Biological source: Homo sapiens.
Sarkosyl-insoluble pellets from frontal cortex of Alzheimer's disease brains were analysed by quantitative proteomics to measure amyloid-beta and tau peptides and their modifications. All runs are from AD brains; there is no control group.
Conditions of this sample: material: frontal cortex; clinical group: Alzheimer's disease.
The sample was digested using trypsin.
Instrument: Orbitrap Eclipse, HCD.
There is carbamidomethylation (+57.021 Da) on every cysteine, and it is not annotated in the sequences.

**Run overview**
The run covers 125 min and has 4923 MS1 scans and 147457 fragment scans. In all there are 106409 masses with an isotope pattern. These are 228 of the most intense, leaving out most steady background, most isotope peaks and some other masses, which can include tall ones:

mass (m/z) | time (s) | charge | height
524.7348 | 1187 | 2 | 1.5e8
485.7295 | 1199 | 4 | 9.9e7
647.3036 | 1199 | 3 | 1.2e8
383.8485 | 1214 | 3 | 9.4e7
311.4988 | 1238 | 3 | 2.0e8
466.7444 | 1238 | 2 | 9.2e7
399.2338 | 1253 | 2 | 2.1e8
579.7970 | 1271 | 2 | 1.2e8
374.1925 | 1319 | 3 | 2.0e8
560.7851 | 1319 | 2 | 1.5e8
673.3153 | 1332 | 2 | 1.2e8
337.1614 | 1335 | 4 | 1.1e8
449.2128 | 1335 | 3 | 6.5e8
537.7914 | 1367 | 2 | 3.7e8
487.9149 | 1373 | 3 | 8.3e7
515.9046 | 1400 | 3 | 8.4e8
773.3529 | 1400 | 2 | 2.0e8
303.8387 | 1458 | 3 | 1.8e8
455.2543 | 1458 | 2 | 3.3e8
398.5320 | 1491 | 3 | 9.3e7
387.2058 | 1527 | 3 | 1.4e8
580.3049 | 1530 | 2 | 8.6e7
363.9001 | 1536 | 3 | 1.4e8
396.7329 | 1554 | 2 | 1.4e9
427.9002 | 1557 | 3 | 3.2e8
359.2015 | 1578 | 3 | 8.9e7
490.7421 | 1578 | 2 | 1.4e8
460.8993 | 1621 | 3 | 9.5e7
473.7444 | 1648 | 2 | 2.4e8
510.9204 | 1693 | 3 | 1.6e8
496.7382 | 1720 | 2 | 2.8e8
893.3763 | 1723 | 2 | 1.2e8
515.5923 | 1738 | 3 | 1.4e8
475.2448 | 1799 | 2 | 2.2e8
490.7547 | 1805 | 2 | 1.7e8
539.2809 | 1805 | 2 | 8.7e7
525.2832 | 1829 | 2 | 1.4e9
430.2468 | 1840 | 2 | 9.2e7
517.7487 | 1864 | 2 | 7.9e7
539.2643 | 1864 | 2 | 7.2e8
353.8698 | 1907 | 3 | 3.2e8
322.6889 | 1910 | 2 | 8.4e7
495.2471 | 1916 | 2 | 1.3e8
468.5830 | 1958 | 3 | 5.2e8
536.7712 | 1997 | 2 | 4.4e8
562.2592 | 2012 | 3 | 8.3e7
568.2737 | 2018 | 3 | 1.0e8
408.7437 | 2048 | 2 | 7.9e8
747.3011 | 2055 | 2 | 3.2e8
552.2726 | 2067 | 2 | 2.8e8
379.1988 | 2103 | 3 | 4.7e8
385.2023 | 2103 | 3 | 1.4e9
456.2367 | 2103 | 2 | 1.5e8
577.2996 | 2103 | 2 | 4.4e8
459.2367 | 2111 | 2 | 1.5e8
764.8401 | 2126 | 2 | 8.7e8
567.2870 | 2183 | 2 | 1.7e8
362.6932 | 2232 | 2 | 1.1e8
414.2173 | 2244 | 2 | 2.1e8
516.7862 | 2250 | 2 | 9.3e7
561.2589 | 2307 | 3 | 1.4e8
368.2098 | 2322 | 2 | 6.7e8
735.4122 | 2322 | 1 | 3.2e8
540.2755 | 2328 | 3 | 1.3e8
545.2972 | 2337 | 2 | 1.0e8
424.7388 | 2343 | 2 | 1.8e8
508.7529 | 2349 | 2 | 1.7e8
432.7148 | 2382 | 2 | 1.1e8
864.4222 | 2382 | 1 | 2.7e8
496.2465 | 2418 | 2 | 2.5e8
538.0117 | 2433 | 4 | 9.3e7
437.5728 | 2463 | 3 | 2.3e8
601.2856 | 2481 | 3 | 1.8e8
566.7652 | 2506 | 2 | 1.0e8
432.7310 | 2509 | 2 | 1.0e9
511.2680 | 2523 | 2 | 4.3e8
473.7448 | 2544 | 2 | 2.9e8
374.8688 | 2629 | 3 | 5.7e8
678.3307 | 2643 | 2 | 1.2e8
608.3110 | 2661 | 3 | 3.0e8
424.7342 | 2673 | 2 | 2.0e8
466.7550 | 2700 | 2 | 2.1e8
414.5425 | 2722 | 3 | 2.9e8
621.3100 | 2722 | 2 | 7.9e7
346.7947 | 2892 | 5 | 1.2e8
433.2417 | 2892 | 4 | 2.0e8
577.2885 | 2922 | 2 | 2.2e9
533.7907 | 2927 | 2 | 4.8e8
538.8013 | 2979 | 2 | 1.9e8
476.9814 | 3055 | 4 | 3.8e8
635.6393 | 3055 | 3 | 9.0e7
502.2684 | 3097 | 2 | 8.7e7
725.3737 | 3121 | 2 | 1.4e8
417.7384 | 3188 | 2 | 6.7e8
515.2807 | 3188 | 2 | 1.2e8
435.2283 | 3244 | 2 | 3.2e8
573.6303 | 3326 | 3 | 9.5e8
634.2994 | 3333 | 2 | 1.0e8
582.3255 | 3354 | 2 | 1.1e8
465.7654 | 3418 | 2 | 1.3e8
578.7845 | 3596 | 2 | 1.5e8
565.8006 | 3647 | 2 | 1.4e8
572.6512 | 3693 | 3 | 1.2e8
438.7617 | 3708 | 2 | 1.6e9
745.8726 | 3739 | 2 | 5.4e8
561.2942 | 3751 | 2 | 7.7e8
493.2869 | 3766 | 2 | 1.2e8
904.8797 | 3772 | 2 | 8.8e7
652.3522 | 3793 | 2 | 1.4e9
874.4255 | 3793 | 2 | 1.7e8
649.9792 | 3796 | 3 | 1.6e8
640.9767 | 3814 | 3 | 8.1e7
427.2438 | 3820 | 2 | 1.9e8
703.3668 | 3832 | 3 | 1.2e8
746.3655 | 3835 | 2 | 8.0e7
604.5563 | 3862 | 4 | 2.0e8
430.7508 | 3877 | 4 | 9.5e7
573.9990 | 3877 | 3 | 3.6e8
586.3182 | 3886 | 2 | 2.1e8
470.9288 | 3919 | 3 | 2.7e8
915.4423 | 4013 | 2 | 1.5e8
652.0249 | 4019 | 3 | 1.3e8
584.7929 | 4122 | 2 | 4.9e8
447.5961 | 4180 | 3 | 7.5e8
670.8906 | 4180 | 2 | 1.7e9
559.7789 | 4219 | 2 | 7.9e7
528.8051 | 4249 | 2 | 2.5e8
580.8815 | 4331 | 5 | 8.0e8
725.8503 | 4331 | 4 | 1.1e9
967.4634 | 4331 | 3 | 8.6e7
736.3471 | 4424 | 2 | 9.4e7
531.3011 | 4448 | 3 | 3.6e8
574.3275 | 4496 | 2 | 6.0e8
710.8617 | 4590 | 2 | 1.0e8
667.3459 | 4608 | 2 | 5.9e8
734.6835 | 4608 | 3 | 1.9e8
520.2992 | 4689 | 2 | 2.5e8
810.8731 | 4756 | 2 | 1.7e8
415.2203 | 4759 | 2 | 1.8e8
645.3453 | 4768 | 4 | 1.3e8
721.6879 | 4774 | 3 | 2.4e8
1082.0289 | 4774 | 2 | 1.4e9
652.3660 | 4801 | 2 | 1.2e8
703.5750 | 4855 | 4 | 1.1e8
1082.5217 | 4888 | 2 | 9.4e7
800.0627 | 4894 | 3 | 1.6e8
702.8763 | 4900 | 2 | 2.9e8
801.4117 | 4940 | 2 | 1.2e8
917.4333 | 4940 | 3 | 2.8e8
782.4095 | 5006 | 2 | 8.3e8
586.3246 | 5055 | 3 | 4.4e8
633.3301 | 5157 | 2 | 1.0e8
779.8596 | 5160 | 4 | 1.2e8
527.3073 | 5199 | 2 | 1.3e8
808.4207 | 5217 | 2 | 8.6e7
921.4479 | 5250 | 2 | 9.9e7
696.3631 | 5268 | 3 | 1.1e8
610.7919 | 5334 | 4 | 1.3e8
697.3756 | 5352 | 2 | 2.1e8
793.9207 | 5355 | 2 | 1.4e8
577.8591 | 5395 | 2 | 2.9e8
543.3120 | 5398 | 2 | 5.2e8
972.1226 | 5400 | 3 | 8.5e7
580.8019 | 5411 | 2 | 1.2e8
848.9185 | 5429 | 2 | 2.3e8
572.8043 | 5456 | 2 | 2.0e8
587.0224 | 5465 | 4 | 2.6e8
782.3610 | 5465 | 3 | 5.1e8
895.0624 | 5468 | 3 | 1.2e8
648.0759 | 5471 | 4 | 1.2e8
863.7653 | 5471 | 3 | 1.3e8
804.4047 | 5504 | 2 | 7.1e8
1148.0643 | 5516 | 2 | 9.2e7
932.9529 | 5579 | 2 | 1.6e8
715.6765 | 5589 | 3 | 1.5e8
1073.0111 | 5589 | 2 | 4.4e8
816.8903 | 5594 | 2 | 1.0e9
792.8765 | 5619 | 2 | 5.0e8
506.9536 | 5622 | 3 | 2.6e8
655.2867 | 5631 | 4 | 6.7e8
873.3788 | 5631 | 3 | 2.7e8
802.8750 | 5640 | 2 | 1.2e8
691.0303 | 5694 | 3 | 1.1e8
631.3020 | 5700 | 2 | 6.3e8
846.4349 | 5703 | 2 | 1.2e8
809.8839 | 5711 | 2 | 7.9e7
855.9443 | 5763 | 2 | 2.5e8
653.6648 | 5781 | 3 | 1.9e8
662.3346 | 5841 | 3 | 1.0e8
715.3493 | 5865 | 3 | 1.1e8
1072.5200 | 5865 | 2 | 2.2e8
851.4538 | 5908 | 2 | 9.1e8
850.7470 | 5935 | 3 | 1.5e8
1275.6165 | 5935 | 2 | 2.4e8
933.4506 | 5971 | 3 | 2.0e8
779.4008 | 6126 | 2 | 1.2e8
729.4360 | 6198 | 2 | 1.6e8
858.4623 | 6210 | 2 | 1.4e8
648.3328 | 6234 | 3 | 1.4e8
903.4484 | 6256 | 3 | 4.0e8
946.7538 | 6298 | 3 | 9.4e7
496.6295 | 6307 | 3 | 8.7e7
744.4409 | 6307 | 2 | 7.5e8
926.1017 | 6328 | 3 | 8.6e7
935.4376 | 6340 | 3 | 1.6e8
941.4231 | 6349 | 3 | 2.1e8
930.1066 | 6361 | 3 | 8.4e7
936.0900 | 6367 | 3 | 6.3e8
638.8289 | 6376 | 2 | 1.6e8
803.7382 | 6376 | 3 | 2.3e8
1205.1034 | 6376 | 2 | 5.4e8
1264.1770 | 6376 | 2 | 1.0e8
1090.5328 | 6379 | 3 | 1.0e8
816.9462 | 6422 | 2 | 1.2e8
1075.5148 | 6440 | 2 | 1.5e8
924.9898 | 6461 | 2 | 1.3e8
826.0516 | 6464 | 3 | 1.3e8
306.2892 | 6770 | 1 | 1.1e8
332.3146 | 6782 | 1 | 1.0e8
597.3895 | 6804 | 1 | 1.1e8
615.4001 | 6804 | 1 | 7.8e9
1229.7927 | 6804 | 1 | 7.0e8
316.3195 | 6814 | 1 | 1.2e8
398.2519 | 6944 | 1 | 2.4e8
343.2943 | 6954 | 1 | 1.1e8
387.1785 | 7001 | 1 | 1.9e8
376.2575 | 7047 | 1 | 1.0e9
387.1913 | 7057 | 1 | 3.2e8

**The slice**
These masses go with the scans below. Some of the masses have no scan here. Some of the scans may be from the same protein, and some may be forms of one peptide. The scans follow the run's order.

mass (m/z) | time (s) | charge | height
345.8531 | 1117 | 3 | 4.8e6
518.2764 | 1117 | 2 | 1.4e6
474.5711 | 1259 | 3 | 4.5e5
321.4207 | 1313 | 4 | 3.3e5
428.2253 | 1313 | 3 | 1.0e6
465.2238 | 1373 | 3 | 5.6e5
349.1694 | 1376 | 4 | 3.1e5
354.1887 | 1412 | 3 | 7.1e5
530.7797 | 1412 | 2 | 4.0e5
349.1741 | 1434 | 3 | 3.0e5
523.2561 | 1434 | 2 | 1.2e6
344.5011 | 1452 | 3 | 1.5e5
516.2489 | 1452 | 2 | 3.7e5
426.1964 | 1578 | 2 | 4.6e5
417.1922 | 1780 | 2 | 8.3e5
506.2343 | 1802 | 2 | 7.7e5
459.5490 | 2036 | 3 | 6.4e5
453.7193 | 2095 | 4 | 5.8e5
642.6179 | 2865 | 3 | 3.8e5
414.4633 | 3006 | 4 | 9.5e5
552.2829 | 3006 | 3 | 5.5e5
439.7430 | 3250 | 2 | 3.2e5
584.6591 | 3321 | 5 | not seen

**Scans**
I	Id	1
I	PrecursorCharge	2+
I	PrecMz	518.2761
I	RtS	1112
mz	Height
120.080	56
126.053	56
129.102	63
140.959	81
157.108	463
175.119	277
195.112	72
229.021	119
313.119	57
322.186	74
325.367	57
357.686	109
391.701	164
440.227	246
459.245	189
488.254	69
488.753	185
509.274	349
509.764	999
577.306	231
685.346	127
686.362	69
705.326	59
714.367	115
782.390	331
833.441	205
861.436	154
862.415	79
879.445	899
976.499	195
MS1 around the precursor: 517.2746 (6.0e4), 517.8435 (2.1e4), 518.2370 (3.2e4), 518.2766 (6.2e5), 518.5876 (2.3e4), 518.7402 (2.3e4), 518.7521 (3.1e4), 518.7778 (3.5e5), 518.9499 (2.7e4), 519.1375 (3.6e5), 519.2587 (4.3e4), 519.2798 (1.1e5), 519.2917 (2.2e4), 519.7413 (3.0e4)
Possible sequences:
* RPPPEHFR (near certain)
Fragment assignments:
- 120.080: imm(F)
- 157.108: y_1-H2O
- 175.119: y_1
- 195.112: internal PP
- 322.186: y_2
- 357.686: b_6++
- 391.701: y_6++
- 440.227: y_7++
- 459.245: y_3
- 509.274: precursor-H2O++
- 509.764: precursor-NH3++
- 577.306: b_5
- 685.346: y_5
- 714.367: b_6
- 782.390: y_6
- 833.441: a_7
- 861.436: b_7
- 862.415: y_7-NH3
- 879.445: y_7

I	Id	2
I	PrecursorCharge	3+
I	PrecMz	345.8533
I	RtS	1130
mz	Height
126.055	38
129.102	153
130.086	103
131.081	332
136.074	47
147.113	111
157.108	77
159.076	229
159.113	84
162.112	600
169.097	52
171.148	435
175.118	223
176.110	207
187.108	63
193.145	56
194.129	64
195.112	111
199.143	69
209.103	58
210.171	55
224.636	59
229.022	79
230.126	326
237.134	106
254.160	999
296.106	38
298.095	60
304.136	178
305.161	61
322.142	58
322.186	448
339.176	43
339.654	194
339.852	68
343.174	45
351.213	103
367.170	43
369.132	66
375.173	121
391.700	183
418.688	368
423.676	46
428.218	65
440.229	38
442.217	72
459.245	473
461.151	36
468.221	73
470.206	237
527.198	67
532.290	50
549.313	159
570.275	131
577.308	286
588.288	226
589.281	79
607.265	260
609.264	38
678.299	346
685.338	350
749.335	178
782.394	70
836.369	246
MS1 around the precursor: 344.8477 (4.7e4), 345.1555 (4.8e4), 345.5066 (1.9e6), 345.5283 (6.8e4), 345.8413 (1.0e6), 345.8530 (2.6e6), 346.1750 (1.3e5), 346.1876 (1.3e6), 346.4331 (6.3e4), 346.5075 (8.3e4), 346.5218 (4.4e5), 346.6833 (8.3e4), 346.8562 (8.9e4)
The same neutral mass as scan 1, at another charge and at about the same time. The peaks in common include that scan's b_5, y_1, y_2, y_3, y_5, y_6, y_6++ and y_7++.
Possible sequences:
* RPPPEHFR (near certain)
Fragment assignments:
- 157.108: y_1-H2O
- 175.118: y_1
- 176.110: b_3++
- 195.112: internal PP
- 224.636: b_4++
- 230.126: y_3++
- 237.134: b_2-NH3
- 254.160: b_2
- 305.161: y_2-NH3
- 322.186: y_2
- 339.852: precursor-H2O+++
- 343.174: y_5++
- 351.213: b_3
- 391.700: y_6++
- 440.229: y_7++
- 442.217: y_3-NH3
- 459.245: y_3
- 549.313: a_5
- 570.275: y_4-H2O
- 577.308: b_5
- 588.288: y_4
- 685.338: y_5
- 782.394: y_6

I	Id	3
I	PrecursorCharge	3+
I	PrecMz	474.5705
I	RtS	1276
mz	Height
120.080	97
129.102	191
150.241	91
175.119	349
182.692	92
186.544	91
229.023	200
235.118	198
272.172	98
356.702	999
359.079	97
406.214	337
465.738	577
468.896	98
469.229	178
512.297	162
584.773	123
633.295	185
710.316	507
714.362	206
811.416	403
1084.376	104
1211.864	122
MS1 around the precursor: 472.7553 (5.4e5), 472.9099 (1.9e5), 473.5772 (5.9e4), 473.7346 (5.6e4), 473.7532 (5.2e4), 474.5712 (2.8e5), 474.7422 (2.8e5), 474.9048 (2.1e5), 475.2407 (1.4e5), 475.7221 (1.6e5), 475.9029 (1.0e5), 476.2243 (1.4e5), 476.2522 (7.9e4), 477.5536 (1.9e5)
Possible sequences:
* RPPEDDFRHPR (near certain)
Fragment assignments:
- 120.080: imm(F)
- 175.119: y_1
- 235.118: internal HP
- 272.172: y_2
- 356.702: y_5++
- 468.896: precursor-NH3+++
- 584.773: y_9++
- 633.295: y_10++
- 710.316: b_6

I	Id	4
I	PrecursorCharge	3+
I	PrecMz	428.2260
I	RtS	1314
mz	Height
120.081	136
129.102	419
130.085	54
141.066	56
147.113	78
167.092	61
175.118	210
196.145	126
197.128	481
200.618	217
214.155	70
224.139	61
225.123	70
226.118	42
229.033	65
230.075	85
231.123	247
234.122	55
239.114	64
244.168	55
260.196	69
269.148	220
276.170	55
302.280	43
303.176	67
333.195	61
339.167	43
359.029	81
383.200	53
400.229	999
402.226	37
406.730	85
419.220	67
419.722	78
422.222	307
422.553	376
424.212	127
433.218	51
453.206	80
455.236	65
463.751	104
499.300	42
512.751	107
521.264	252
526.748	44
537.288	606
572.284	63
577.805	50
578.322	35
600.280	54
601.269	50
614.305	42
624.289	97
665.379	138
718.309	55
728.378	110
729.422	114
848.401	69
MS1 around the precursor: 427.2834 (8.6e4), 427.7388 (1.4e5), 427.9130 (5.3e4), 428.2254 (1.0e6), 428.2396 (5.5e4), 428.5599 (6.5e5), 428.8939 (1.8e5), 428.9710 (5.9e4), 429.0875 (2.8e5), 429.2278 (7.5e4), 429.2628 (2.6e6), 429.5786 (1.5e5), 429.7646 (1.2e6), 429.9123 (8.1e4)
Possible sequences:
* QLDNFKHPQR (near certain)
Fragment assignments:
- 120.081: imm(F)
- 175.118: y_1
- 200.618: y_3++
- 214.155: a_2
- 224.139: b_2-H2O
- 225.123: b_2-NH3
- 226.118: internal PQ
- 230.075: internal DN
- 269.148: y_4++
- 276.170: internal FK
- 303.176: y_2
- 333.195: y_5++
- 339.167: b_3-H2O
- 383.200: y_3-NH3
- 400.229: y_3
- 406.730: y_6++
- 422.222: precursor-H2O+++
- 422.553: precursor-NH3+++
- 433.218: b_7-H2O++
- 453.206: b_4-H2O
- 455.236: y_7-NH3++
- 463.751: y_7++
- 512.751: y_8-NH3++
- 521.264: y_8++
- 537.288: y_4
- 577.805: y_9++
- 600.280: b_5-H2O
- 665.379: y_5
- 728.378: b_6-H2O

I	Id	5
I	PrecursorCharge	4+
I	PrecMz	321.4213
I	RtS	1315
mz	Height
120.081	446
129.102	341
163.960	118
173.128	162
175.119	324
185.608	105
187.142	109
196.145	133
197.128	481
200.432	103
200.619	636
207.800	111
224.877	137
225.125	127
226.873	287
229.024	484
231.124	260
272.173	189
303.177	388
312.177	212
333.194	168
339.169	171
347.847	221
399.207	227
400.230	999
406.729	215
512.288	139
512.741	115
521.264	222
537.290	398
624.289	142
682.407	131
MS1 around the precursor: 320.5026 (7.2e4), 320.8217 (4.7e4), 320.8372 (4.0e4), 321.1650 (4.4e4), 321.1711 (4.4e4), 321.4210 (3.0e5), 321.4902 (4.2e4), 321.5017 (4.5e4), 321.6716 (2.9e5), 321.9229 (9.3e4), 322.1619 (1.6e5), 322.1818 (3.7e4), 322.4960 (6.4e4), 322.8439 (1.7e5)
The same neutral mass as scan 4, in a different charge state and at about the same time. Shared peaks include scan 4's y_1, y_2, y_3, y_3++, y_4, y_5++, y_6++ and y_8++.
Possible sequences:
* QLDNFKHPQR (near certain)
Fragment assignments:
- 120.081: imm(F)
- 175.119: y_1
- 200.619: y_3++
- 225.125: b_2-NH3
- 303.177: y_2
- 333.194: y_5++
- 339.169: b_3-H2O
- 347.847: y_8+++
- 400.230: y_3
- 406.729: y_6++
- 512.741: y_8-NH3++
- 521.264: y_8++
- 537.290: y_4

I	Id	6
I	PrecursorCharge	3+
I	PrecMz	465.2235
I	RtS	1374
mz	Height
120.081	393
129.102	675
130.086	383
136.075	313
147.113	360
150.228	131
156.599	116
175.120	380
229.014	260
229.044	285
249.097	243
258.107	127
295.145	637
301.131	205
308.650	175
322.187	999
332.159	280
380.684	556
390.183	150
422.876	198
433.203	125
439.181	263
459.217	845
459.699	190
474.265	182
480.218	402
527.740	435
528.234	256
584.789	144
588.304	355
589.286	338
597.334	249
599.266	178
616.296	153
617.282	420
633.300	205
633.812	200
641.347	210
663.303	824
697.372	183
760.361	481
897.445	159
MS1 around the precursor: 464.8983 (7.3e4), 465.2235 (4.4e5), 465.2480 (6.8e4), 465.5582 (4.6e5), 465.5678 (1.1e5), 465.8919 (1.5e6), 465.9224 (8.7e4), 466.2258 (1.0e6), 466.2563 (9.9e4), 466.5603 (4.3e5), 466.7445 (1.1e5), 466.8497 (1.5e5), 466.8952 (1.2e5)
Possible sequences:
* QPDRHPPEDFR (near certain)
Fragment assignments:
- 120.081: imm(F)
- 175.120: y_1
- 308.650: b_5-H2O++
- 322.187: y_2
- 332.159: y_5++
- 380.684: y_6++
- 439.181: internal PPED
- 459.217: precursor-H2O+++
- 480.218: b_4-NH3
- 527.740: b_9-H2O++
- 528.234: b_9-NH3++
- 584.789: y_9++
- 616.296: b_5-H2O
- 617.282: b_5-NH3
- 633.300: y_10++
- 663.303: y_5
- 760.361: y_6

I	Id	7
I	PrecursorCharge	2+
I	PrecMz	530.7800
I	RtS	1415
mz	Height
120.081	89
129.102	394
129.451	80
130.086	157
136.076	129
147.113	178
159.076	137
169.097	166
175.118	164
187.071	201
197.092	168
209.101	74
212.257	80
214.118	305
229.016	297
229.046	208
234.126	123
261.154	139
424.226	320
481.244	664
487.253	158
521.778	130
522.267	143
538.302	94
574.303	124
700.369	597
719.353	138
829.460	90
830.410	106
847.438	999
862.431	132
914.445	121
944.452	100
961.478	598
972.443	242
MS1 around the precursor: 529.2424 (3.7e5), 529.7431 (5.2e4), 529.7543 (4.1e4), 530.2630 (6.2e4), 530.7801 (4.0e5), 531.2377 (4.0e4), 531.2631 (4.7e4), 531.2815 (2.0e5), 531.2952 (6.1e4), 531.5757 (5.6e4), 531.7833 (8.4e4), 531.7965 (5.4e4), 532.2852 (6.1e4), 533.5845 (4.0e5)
Possible sequences:
* VNFGRPEGGK (near certain)
Fragment assignments:
- 120.081: imm(F)
- 129.102: y_1-H2O
- 130.086: y_1-NH3
- 147.113: y_1
- 159.076: internal EG-CO
- 187.071: internal EG
- 197.092: b_2-NH3
- 214.118: b_2
- 261.154: y_3
- 424.226: y_8++
- 481.244: y_9++
- 487.253: y_5
- 521.778: precursor-H2O++
- 522.267: precursor-NH3++
- 574.303: b_5
- 700.369: y_7
- 830.410: y_8-NH3
- 847.438: y_8
- 914.445: b_9
- 944.452: y_9-NH3
- 961.478: y_9

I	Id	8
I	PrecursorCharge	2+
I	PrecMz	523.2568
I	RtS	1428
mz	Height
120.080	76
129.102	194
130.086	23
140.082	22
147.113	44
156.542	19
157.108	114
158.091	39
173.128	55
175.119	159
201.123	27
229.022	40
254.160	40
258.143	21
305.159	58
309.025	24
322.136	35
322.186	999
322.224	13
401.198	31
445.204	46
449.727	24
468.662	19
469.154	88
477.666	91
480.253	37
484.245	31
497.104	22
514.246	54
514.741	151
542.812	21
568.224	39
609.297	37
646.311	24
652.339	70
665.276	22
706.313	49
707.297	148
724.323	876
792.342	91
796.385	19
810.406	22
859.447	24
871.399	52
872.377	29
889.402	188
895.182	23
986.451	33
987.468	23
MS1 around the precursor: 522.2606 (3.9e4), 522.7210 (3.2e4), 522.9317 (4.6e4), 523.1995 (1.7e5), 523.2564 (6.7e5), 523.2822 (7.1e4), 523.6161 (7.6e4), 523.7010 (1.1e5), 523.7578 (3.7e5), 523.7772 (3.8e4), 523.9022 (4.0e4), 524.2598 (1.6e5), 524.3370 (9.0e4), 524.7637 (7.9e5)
Possible sequences:
* RPPEEDFR (near certain)
Fragment assignments:
- 120.080: imm(F)
- 157.108: y_1-H2O
- 158.091: y_1-NH3
- 175.119: y_1
- 254.160: b_2
- 305.159: y_2-NH3
- 322.186: y_2
- 445.204: y_7++
- 480.253: b_4
- 514.246: precursor-H2O++
- 514.741: precursor-NH3++
- 568.224: internal PPEED
- 609.297: b_5
- 706.313: b_6-H2O
- 707.297: b_6-NH3
- 724.323: b_6
- 792.342: y_6
- 871.399: b_7
- 872.377: y_7-NH3
- 889.402: y_7

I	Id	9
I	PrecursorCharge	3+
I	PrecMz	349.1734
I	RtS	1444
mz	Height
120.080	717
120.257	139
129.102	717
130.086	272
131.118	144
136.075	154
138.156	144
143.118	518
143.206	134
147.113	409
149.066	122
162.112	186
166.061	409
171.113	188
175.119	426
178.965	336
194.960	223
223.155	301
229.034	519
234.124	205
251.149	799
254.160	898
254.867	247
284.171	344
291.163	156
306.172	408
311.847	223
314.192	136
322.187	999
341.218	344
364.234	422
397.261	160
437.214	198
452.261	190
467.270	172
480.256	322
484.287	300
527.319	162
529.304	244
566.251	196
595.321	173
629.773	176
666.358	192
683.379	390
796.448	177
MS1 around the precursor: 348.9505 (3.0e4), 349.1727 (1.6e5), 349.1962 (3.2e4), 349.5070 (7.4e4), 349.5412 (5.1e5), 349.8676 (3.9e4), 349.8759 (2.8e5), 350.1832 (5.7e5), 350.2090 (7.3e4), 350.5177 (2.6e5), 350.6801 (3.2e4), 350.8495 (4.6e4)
Same neutral mass as scan 8, at another charge and at about the same time. The peaks in common include scan 8's b_2, b_4, y_1 and y_2.
Possible sequences:
* RPPEEDFR (near certain)
Fragment assignments:
- 120.080: imm(F)
- 175.119: y_1
- 254.160: b_2
- 322.187: y_2
- 437.214: y_3
- 452.261: a_4
- 480.256: b_4
- 566.251: y_4

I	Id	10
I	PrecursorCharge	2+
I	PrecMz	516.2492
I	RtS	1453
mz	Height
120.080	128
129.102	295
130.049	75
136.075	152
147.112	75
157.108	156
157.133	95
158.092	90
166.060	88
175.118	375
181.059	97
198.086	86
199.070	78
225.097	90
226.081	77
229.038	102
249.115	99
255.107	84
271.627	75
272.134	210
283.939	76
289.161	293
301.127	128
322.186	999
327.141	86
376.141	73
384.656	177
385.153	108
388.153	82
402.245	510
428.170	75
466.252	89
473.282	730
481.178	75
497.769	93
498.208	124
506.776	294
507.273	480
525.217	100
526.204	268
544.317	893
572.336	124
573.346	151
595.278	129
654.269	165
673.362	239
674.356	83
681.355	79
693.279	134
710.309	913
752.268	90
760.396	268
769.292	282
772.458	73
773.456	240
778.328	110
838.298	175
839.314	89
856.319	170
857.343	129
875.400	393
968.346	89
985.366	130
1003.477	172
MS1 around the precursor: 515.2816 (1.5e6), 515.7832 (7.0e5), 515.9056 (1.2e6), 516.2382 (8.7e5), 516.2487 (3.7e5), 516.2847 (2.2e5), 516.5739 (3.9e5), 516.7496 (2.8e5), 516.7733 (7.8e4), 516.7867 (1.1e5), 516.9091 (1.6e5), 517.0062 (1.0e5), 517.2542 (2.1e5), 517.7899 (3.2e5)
Possible sequences:
* RPPEDDFR (near certain)
Fragment assignments:
- 120.080: imm(F)
- 157.108: y_1-H2O
- 158.092: y_1-NH3
- 175.118: y_1
- 322.186: y_2
- 595.278: b_5
- 693.279: b_6-NH3
- 710.309: b_6
- 778.328: y_6
- 875.400: y_7
Probable second peptide in the scan: QNYHQDSEAAINR, charge 3, m/z 515.90; its peaks: y_2 289.161, y_3 402.245, y_4 473.282, y_5 544.317, y_6 673.362, y_7 760.396, y_9 1003.477

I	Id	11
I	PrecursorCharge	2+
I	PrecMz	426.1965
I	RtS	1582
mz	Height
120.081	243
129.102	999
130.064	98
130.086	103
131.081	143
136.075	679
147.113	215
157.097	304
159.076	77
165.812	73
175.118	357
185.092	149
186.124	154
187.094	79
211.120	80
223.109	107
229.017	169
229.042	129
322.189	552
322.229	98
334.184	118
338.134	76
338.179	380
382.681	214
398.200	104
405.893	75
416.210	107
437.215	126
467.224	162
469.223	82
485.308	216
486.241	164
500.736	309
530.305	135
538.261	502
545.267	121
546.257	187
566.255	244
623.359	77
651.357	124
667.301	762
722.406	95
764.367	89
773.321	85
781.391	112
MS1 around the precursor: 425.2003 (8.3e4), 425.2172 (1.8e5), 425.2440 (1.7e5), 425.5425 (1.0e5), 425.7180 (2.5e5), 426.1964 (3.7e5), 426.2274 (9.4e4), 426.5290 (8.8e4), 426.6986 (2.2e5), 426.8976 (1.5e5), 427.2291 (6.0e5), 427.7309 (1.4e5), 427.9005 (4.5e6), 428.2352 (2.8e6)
Possible sequences:
* SPTEDFR (near certain)
Fragment assignments:
- 120.081: imm(F)
- 157.097: a_2
- 175.118: y_1
- 185.092: b_2
- 322.189: y_2
- 382.681: y_6++
- 437.215: y_3
- 566.255: y_4
- 667.301: y_5
- 764.367: y_6

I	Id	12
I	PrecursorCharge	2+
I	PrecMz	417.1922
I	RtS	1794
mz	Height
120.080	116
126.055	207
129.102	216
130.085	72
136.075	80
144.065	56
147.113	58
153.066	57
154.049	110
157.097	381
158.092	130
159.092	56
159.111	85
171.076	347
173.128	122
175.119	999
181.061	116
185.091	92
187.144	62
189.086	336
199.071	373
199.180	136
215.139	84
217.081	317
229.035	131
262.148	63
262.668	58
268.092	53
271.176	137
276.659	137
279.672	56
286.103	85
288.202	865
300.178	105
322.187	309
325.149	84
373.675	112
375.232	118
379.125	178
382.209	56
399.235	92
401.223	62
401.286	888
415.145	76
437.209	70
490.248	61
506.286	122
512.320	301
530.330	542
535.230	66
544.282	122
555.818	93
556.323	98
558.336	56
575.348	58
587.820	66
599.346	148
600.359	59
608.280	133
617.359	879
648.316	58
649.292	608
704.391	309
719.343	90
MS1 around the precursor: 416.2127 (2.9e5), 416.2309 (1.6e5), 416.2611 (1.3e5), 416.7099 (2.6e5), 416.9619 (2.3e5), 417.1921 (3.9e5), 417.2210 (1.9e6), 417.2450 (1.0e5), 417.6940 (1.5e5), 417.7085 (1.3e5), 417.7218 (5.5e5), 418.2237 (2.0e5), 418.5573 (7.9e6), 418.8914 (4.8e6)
Possible sequences:
* SPPDDFR (very likely)
Fragment assignments:
- 120.080: imm(F)
- 157.097: a_2
- 158.092: y_1-NH3
- 175.119: y_1
- 185.091: b_2
- 322.187: y_2
- 325.149: y_5++
- 373.675: y_6++
- 437.209: y_3
- 649.292: y_5

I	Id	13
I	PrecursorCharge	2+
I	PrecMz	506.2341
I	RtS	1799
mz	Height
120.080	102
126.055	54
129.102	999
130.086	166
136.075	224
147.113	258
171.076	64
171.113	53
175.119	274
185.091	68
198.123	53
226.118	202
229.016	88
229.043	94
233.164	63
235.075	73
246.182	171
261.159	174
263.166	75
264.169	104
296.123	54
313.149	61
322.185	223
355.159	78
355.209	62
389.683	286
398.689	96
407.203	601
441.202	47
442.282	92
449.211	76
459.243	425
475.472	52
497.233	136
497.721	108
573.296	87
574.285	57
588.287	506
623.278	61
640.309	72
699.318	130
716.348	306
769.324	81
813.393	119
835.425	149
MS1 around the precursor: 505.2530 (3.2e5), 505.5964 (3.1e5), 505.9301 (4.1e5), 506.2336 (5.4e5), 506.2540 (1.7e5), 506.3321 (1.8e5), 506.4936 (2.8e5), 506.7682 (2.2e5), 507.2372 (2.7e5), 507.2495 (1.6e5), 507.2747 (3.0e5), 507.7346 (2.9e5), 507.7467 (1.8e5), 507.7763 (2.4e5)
Possible sequences:
* [-17.0265]-QSPQEHFR (near certain)
Fragment assignments:
- 120.080: imm(F)
- 171.076: a_2
- 175.119: y_1
- 185.091: internal SP
- 198.123: internal PQ-CO
- 226.118: internal PQ
- 296.123: b_3
- 313.149: internal SPQ
- 322.185: y_2
- 355.159: internal PQE
- 398.689: y_6-NH3++
- 407.203: y_6++
- 459.243: y_3
- 497.233: precursor-H2O++
- 497.721: precursor-NH3++
- 588.287: y_4
- 699.318: y_5-NH3
- 716.348: y_5
- 813.393: y_6

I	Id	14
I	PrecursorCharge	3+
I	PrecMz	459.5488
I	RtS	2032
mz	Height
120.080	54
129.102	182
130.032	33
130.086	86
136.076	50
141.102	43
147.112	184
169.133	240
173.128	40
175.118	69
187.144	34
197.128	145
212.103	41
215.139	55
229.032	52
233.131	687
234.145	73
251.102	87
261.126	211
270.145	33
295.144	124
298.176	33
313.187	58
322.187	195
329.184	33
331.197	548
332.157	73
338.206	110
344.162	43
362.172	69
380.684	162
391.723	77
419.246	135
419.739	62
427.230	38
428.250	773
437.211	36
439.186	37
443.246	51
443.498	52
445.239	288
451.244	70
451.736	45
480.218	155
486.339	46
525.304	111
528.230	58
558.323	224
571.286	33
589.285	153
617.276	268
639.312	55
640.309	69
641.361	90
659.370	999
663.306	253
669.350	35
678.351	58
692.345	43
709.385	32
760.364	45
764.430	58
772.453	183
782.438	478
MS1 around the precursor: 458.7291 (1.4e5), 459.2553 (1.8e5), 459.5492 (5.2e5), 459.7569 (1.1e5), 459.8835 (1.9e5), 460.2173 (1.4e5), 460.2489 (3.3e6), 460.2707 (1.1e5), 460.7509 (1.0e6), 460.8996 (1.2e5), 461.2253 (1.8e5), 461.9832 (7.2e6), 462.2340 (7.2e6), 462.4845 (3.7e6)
Relative to scan 6, this peptide measures about 17.02 Da lighter. Shared peaks include scan 6's y_1, y_2, y_5, y_5++, y_6 and y_6++.
Possible sequences:
* [-17.0265]-QPDRHPPEDFR (near certain)
Fragment assignments:
- 120.080: imm(F)
- 175.118: y_1
- 322.187: y_2
- 332.157: y_5++
- 380.684: y_6++
- 437.211: y_3
- 480.218: b_4
- 528.230: b_9++
- 589.285: a_5
- 617.276: b_5
- 663.306: y_5
- 760.364: y_6
Probable second peptide in the scan: M[+15.9949]LTINPSK, charge 2, m/z 460.25; its peaks: y_1 147.112, y_2 234.145, b_2 261.126, y_3 331.197, b_3 362.172, y_4 445.239, y_5 558.323, y_6 659.370, y_7 772.453

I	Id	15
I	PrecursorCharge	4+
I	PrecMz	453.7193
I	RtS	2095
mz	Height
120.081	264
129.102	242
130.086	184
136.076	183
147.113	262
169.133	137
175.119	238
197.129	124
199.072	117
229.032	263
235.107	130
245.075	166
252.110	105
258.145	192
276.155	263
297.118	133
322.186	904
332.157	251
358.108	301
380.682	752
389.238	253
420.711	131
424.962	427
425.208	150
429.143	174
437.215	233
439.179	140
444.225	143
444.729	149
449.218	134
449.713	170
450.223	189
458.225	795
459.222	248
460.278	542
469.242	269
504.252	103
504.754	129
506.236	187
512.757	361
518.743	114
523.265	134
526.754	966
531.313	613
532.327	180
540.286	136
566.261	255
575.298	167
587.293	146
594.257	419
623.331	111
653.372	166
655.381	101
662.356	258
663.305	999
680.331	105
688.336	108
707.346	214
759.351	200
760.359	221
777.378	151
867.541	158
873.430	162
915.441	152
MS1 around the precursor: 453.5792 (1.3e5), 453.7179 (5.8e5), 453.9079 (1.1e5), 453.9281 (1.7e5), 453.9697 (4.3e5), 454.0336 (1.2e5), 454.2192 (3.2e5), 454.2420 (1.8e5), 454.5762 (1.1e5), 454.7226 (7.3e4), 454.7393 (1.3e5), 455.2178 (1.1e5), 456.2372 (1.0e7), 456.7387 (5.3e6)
Compared with scan 6, the neutral mass is about 418.20 Da heavier. Recurring here: that scan's y_1, y_2, y_5, y_5++, y_6 and y_6++.
Possible sequences:
* DFRQPDRHPPEDFR (near certain)
Fragment assignments:
- 120.081: imm(F)
- 175.119: y_1
- 235.107: a_2
- 322.186: y_2
- 332.157: y_5++
- 380.682: y_6++
- 424.962: y_13++++
- 437.215: y_3
- 439.179: internal PPED
- 449.218: y_7++
- 449.713: b_7-NH3++
- 458.225: b_7++
- 459.222: b_11+++
- 518.743: y_8-NH3++
- 526.754: b_8++
- 566.261: y_4
- 663.305: y_5
- 688.336: b_11++
- 759.351: b_6
- 760.359: y_6
- 915.441: b_7
Probable second peptide in the scan: EDMAALEK, charge 2, m/z 453.71; its peaks: y_1 147.113, b_2 245.075, y_2 276.155, y_3 389.238, y_4 460.278, y_5 531.313, y_6 662.356, y_7 777.378

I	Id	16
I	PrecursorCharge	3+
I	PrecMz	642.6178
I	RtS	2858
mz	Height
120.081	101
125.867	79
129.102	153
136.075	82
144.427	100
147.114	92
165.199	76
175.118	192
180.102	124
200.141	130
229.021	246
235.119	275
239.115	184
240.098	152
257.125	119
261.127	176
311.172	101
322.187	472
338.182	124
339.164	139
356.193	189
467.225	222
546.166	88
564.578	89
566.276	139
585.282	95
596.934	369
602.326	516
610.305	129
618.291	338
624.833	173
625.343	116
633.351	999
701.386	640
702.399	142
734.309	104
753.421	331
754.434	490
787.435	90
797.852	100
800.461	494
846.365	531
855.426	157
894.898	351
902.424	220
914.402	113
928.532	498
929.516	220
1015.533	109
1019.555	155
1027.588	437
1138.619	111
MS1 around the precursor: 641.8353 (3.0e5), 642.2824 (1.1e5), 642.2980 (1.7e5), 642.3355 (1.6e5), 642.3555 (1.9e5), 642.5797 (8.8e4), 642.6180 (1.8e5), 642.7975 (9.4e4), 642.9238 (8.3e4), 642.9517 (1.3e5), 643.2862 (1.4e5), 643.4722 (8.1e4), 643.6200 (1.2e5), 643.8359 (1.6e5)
Possible sequences:
* HPPDEDFRGPPDEDFR (very likely)
Fragment assignments:
- 120.081: imm(F)
- 175.118: y_1
- 235.119: b_2
- 322.187: y_2
- 564.578: y_14+++
- 596.934: y_15+++
- 618.291: y_10++
- 797.852: y_13++
- 846.365: y_14++
- 894.898: y_15++
- 914.402: y_8-H2O
Probable second peptide in the scan: QQVQVVGLQER, charge 2, m/z 642.36; its peaks: b_2 257.125, b_3 356.193, y_5 602.326, y_7 800.461, y_9 1027.588

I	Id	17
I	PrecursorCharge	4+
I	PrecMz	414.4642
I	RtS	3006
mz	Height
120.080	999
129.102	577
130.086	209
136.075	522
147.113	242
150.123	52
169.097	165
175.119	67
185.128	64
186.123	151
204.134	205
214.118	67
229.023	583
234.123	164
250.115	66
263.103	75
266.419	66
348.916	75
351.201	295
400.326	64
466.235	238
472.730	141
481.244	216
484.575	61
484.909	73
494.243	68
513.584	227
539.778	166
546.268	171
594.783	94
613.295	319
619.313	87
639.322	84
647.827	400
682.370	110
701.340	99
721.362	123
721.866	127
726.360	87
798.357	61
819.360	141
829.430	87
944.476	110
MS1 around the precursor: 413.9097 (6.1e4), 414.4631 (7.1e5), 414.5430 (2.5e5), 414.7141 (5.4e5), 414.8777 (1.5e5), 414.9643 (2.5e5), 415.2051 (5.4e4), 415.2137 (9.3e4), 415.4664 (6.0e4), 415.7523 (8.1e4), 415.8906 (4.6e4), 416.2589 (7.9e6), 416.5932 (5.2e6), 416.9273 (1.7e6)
Relative to scan 7, the neutral mass is about 594.28 Da heavier. The peaks in common include scan 7's b_2 and y_1. Moved by the same mass, divided by the ion's charge: scan 7's y_8++ to 721.362 (y_13++ here).
Possible sequences:
* VNFGRPEGGKFDFGK (near certain)
Fragment assignments:
- 120.080: imm(F)
- 129.102: y_1-H2O
- 130.086: y_1-NH3
- 147.113: y_1
- 186.123: a_2
- 204.134: y_2
- 214.118: b_2
- 263.103: internal FD
- 351.201: y_3
- 466.235: y_4
- 481.244: y_13+++
- 484.575: b_13+++
- 484.909: b_13+++ isotope
- 613.295: y_5
- 619.313: y_11++
- 639.322: y_12-NH3++
- 647.827: y_12++
- 721.362: y_13++
- 721.866: y_13++ isotope
- 726.360: b_13++

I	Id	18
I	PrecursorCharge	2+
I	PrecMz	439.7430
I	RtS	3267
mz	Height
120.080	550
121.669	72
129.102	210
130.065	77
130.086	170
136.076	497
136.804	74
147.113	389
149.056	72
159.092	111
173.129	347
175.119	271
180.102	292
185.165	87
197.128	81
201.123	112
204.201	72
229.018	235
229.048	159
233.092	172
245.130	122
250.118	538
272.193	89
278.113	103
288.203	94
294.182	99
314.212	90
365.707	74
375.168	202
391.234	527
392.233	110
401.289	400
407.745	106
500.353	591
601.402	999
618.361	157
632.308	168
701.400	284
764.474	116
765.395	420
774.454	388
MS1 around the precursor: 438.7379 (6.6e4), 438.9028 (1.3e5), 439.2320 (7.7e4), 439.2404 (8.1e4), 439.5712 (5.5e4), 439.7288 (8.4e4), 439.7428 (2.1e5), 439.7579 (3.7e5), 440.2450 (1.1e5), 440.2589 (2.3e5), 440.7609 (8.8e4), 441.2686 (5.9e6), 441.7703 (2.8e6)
Possible sequences:
* IM[+15.9949]NLPFK (near certain)
Fragment assignments:
- 120.080: imm(F)
- 129.102: y_1-H2O
- 130.086: y_1-NH3
- 147.113: y_1
- 197.128: b_2-CH4SO
- 294.182: y_2
- 375.168: b_3
- 391.234: y_3
- 407.745: precursor-CH4SO++
- 618.361: y_5
- 701.400: y_6-CH4SO
- 765.395: y_6

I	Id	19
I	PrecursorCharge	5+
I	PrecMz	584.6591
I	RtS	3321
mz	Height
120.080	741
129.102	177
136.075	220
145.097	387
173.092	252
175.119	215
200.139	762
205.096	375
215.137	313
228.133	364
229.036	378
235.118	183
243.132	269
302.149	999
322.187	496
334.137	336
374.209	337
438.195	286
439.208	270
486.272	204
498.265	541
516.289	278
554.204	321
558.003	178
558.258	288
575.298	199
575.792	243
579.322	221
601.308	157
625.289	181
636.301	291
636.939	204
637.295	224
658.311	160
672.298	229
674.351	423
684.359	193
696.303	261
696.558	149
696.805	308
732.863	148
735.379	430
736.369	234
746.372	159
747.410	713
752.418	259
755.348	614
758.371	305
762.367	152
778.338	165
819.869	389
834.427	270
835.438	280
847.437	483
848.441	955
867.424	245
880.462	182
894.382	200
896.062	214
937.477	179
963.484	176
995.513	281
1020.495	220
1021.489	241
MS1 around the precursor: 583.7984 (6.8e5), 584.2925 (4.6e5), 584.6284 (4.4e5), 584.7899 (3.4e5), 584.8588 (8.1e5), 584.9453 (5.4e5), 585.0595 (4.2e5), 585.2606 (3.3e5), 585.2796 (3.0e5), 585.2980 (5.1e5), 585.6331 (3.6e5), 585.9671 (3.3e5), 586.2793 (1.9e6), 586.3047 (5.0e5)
Compared with scan 16, this peptide measures about 993.43 Da heavier. Shared peaks include scan 16's b_2, y_1 and y_2.
Possible sequences:
* HPPDEDFRGPPDEDFRHPPDEDFR (very likely)
Fragment assignments:
- 120.080: imm(F)
- 175.119: y_1
- 235.118: b_2
- 322.187: y_2
- 438.195: y_7++
- 439.208: y_10+++
- 658.311: y_10++
- 778.338: y_6

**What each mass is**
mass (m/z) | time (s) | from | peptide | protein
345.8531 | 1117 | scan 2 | RPPPEHFR | RBM12B
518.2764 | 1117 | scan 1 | RPPPEHFR | RBM12B
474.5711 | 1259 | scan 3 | RPPEDDFRHPR | RBM12B
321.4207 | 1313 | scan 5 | QLDNFKHPQR | RBM12B
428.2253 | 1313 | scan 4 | QLDNFKHPQR | RBM12B
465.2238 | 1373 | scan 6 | QPDRHPPEDFR | RBM12B
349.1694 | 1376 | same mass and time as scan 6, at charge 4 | QPDRHPPEDFR | RBM12B
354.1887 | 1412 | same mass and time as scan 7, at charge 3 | VNFGRPEGGK | RBM12B
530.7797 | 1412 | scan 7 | VNFGRPEGGK | RBM12B
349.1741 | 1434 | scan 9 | RPPEEDFR | RBM12B
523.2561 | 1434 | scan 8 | RPPEEDFR | RBM12B
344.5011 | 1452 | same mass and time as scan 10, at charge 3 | RPPEDDFR | RBM12B
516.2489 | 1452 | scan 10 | RPPEDDFR | RBM12B
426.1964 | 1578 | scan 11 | SPTEDFR | RBM12B
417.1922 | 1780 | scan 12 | SPPDDFR | RBM12B
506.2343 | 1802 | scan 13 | [-17.0265]-QSPQEHFR | RBM12B
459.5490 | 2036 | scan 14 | [-17.0265]-QPDRHPPEDFR | RBM12B
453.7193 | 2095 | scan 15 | DFRQPDRHPPEDFR | RBM12B
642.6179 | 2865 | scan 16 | HPPDEDFRGPPDEDFR | RBM12B
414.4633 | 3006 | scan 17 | VNFGRPEGGKFDFGK | RBM12B
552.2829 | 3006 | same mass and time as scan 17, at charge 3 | VNFGRPEGGKFDFGK | RBM12B
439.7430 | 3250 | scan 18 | IM[+15.9949]NLPFK | RBM12B
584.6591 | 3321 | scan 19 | HPPDEDFRGPPDEDFRHPPDEDFR | RBM12B

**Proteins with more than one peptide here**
- Scans 1, 2, 3, 4, 5, 6, 7, 8, 9, 10, 11, 12, 13, 14, 15, 16, 17, 18 and 19: 15 peptides of RNA-binding protein 12B (RBM12B, Q8IXT5). These scans cover residues 536-559, 605-615, 638-644, 677-684, 717-724, 733-740, 805-828, 874-880, 886-900 and 929-935 of its 1001 residues.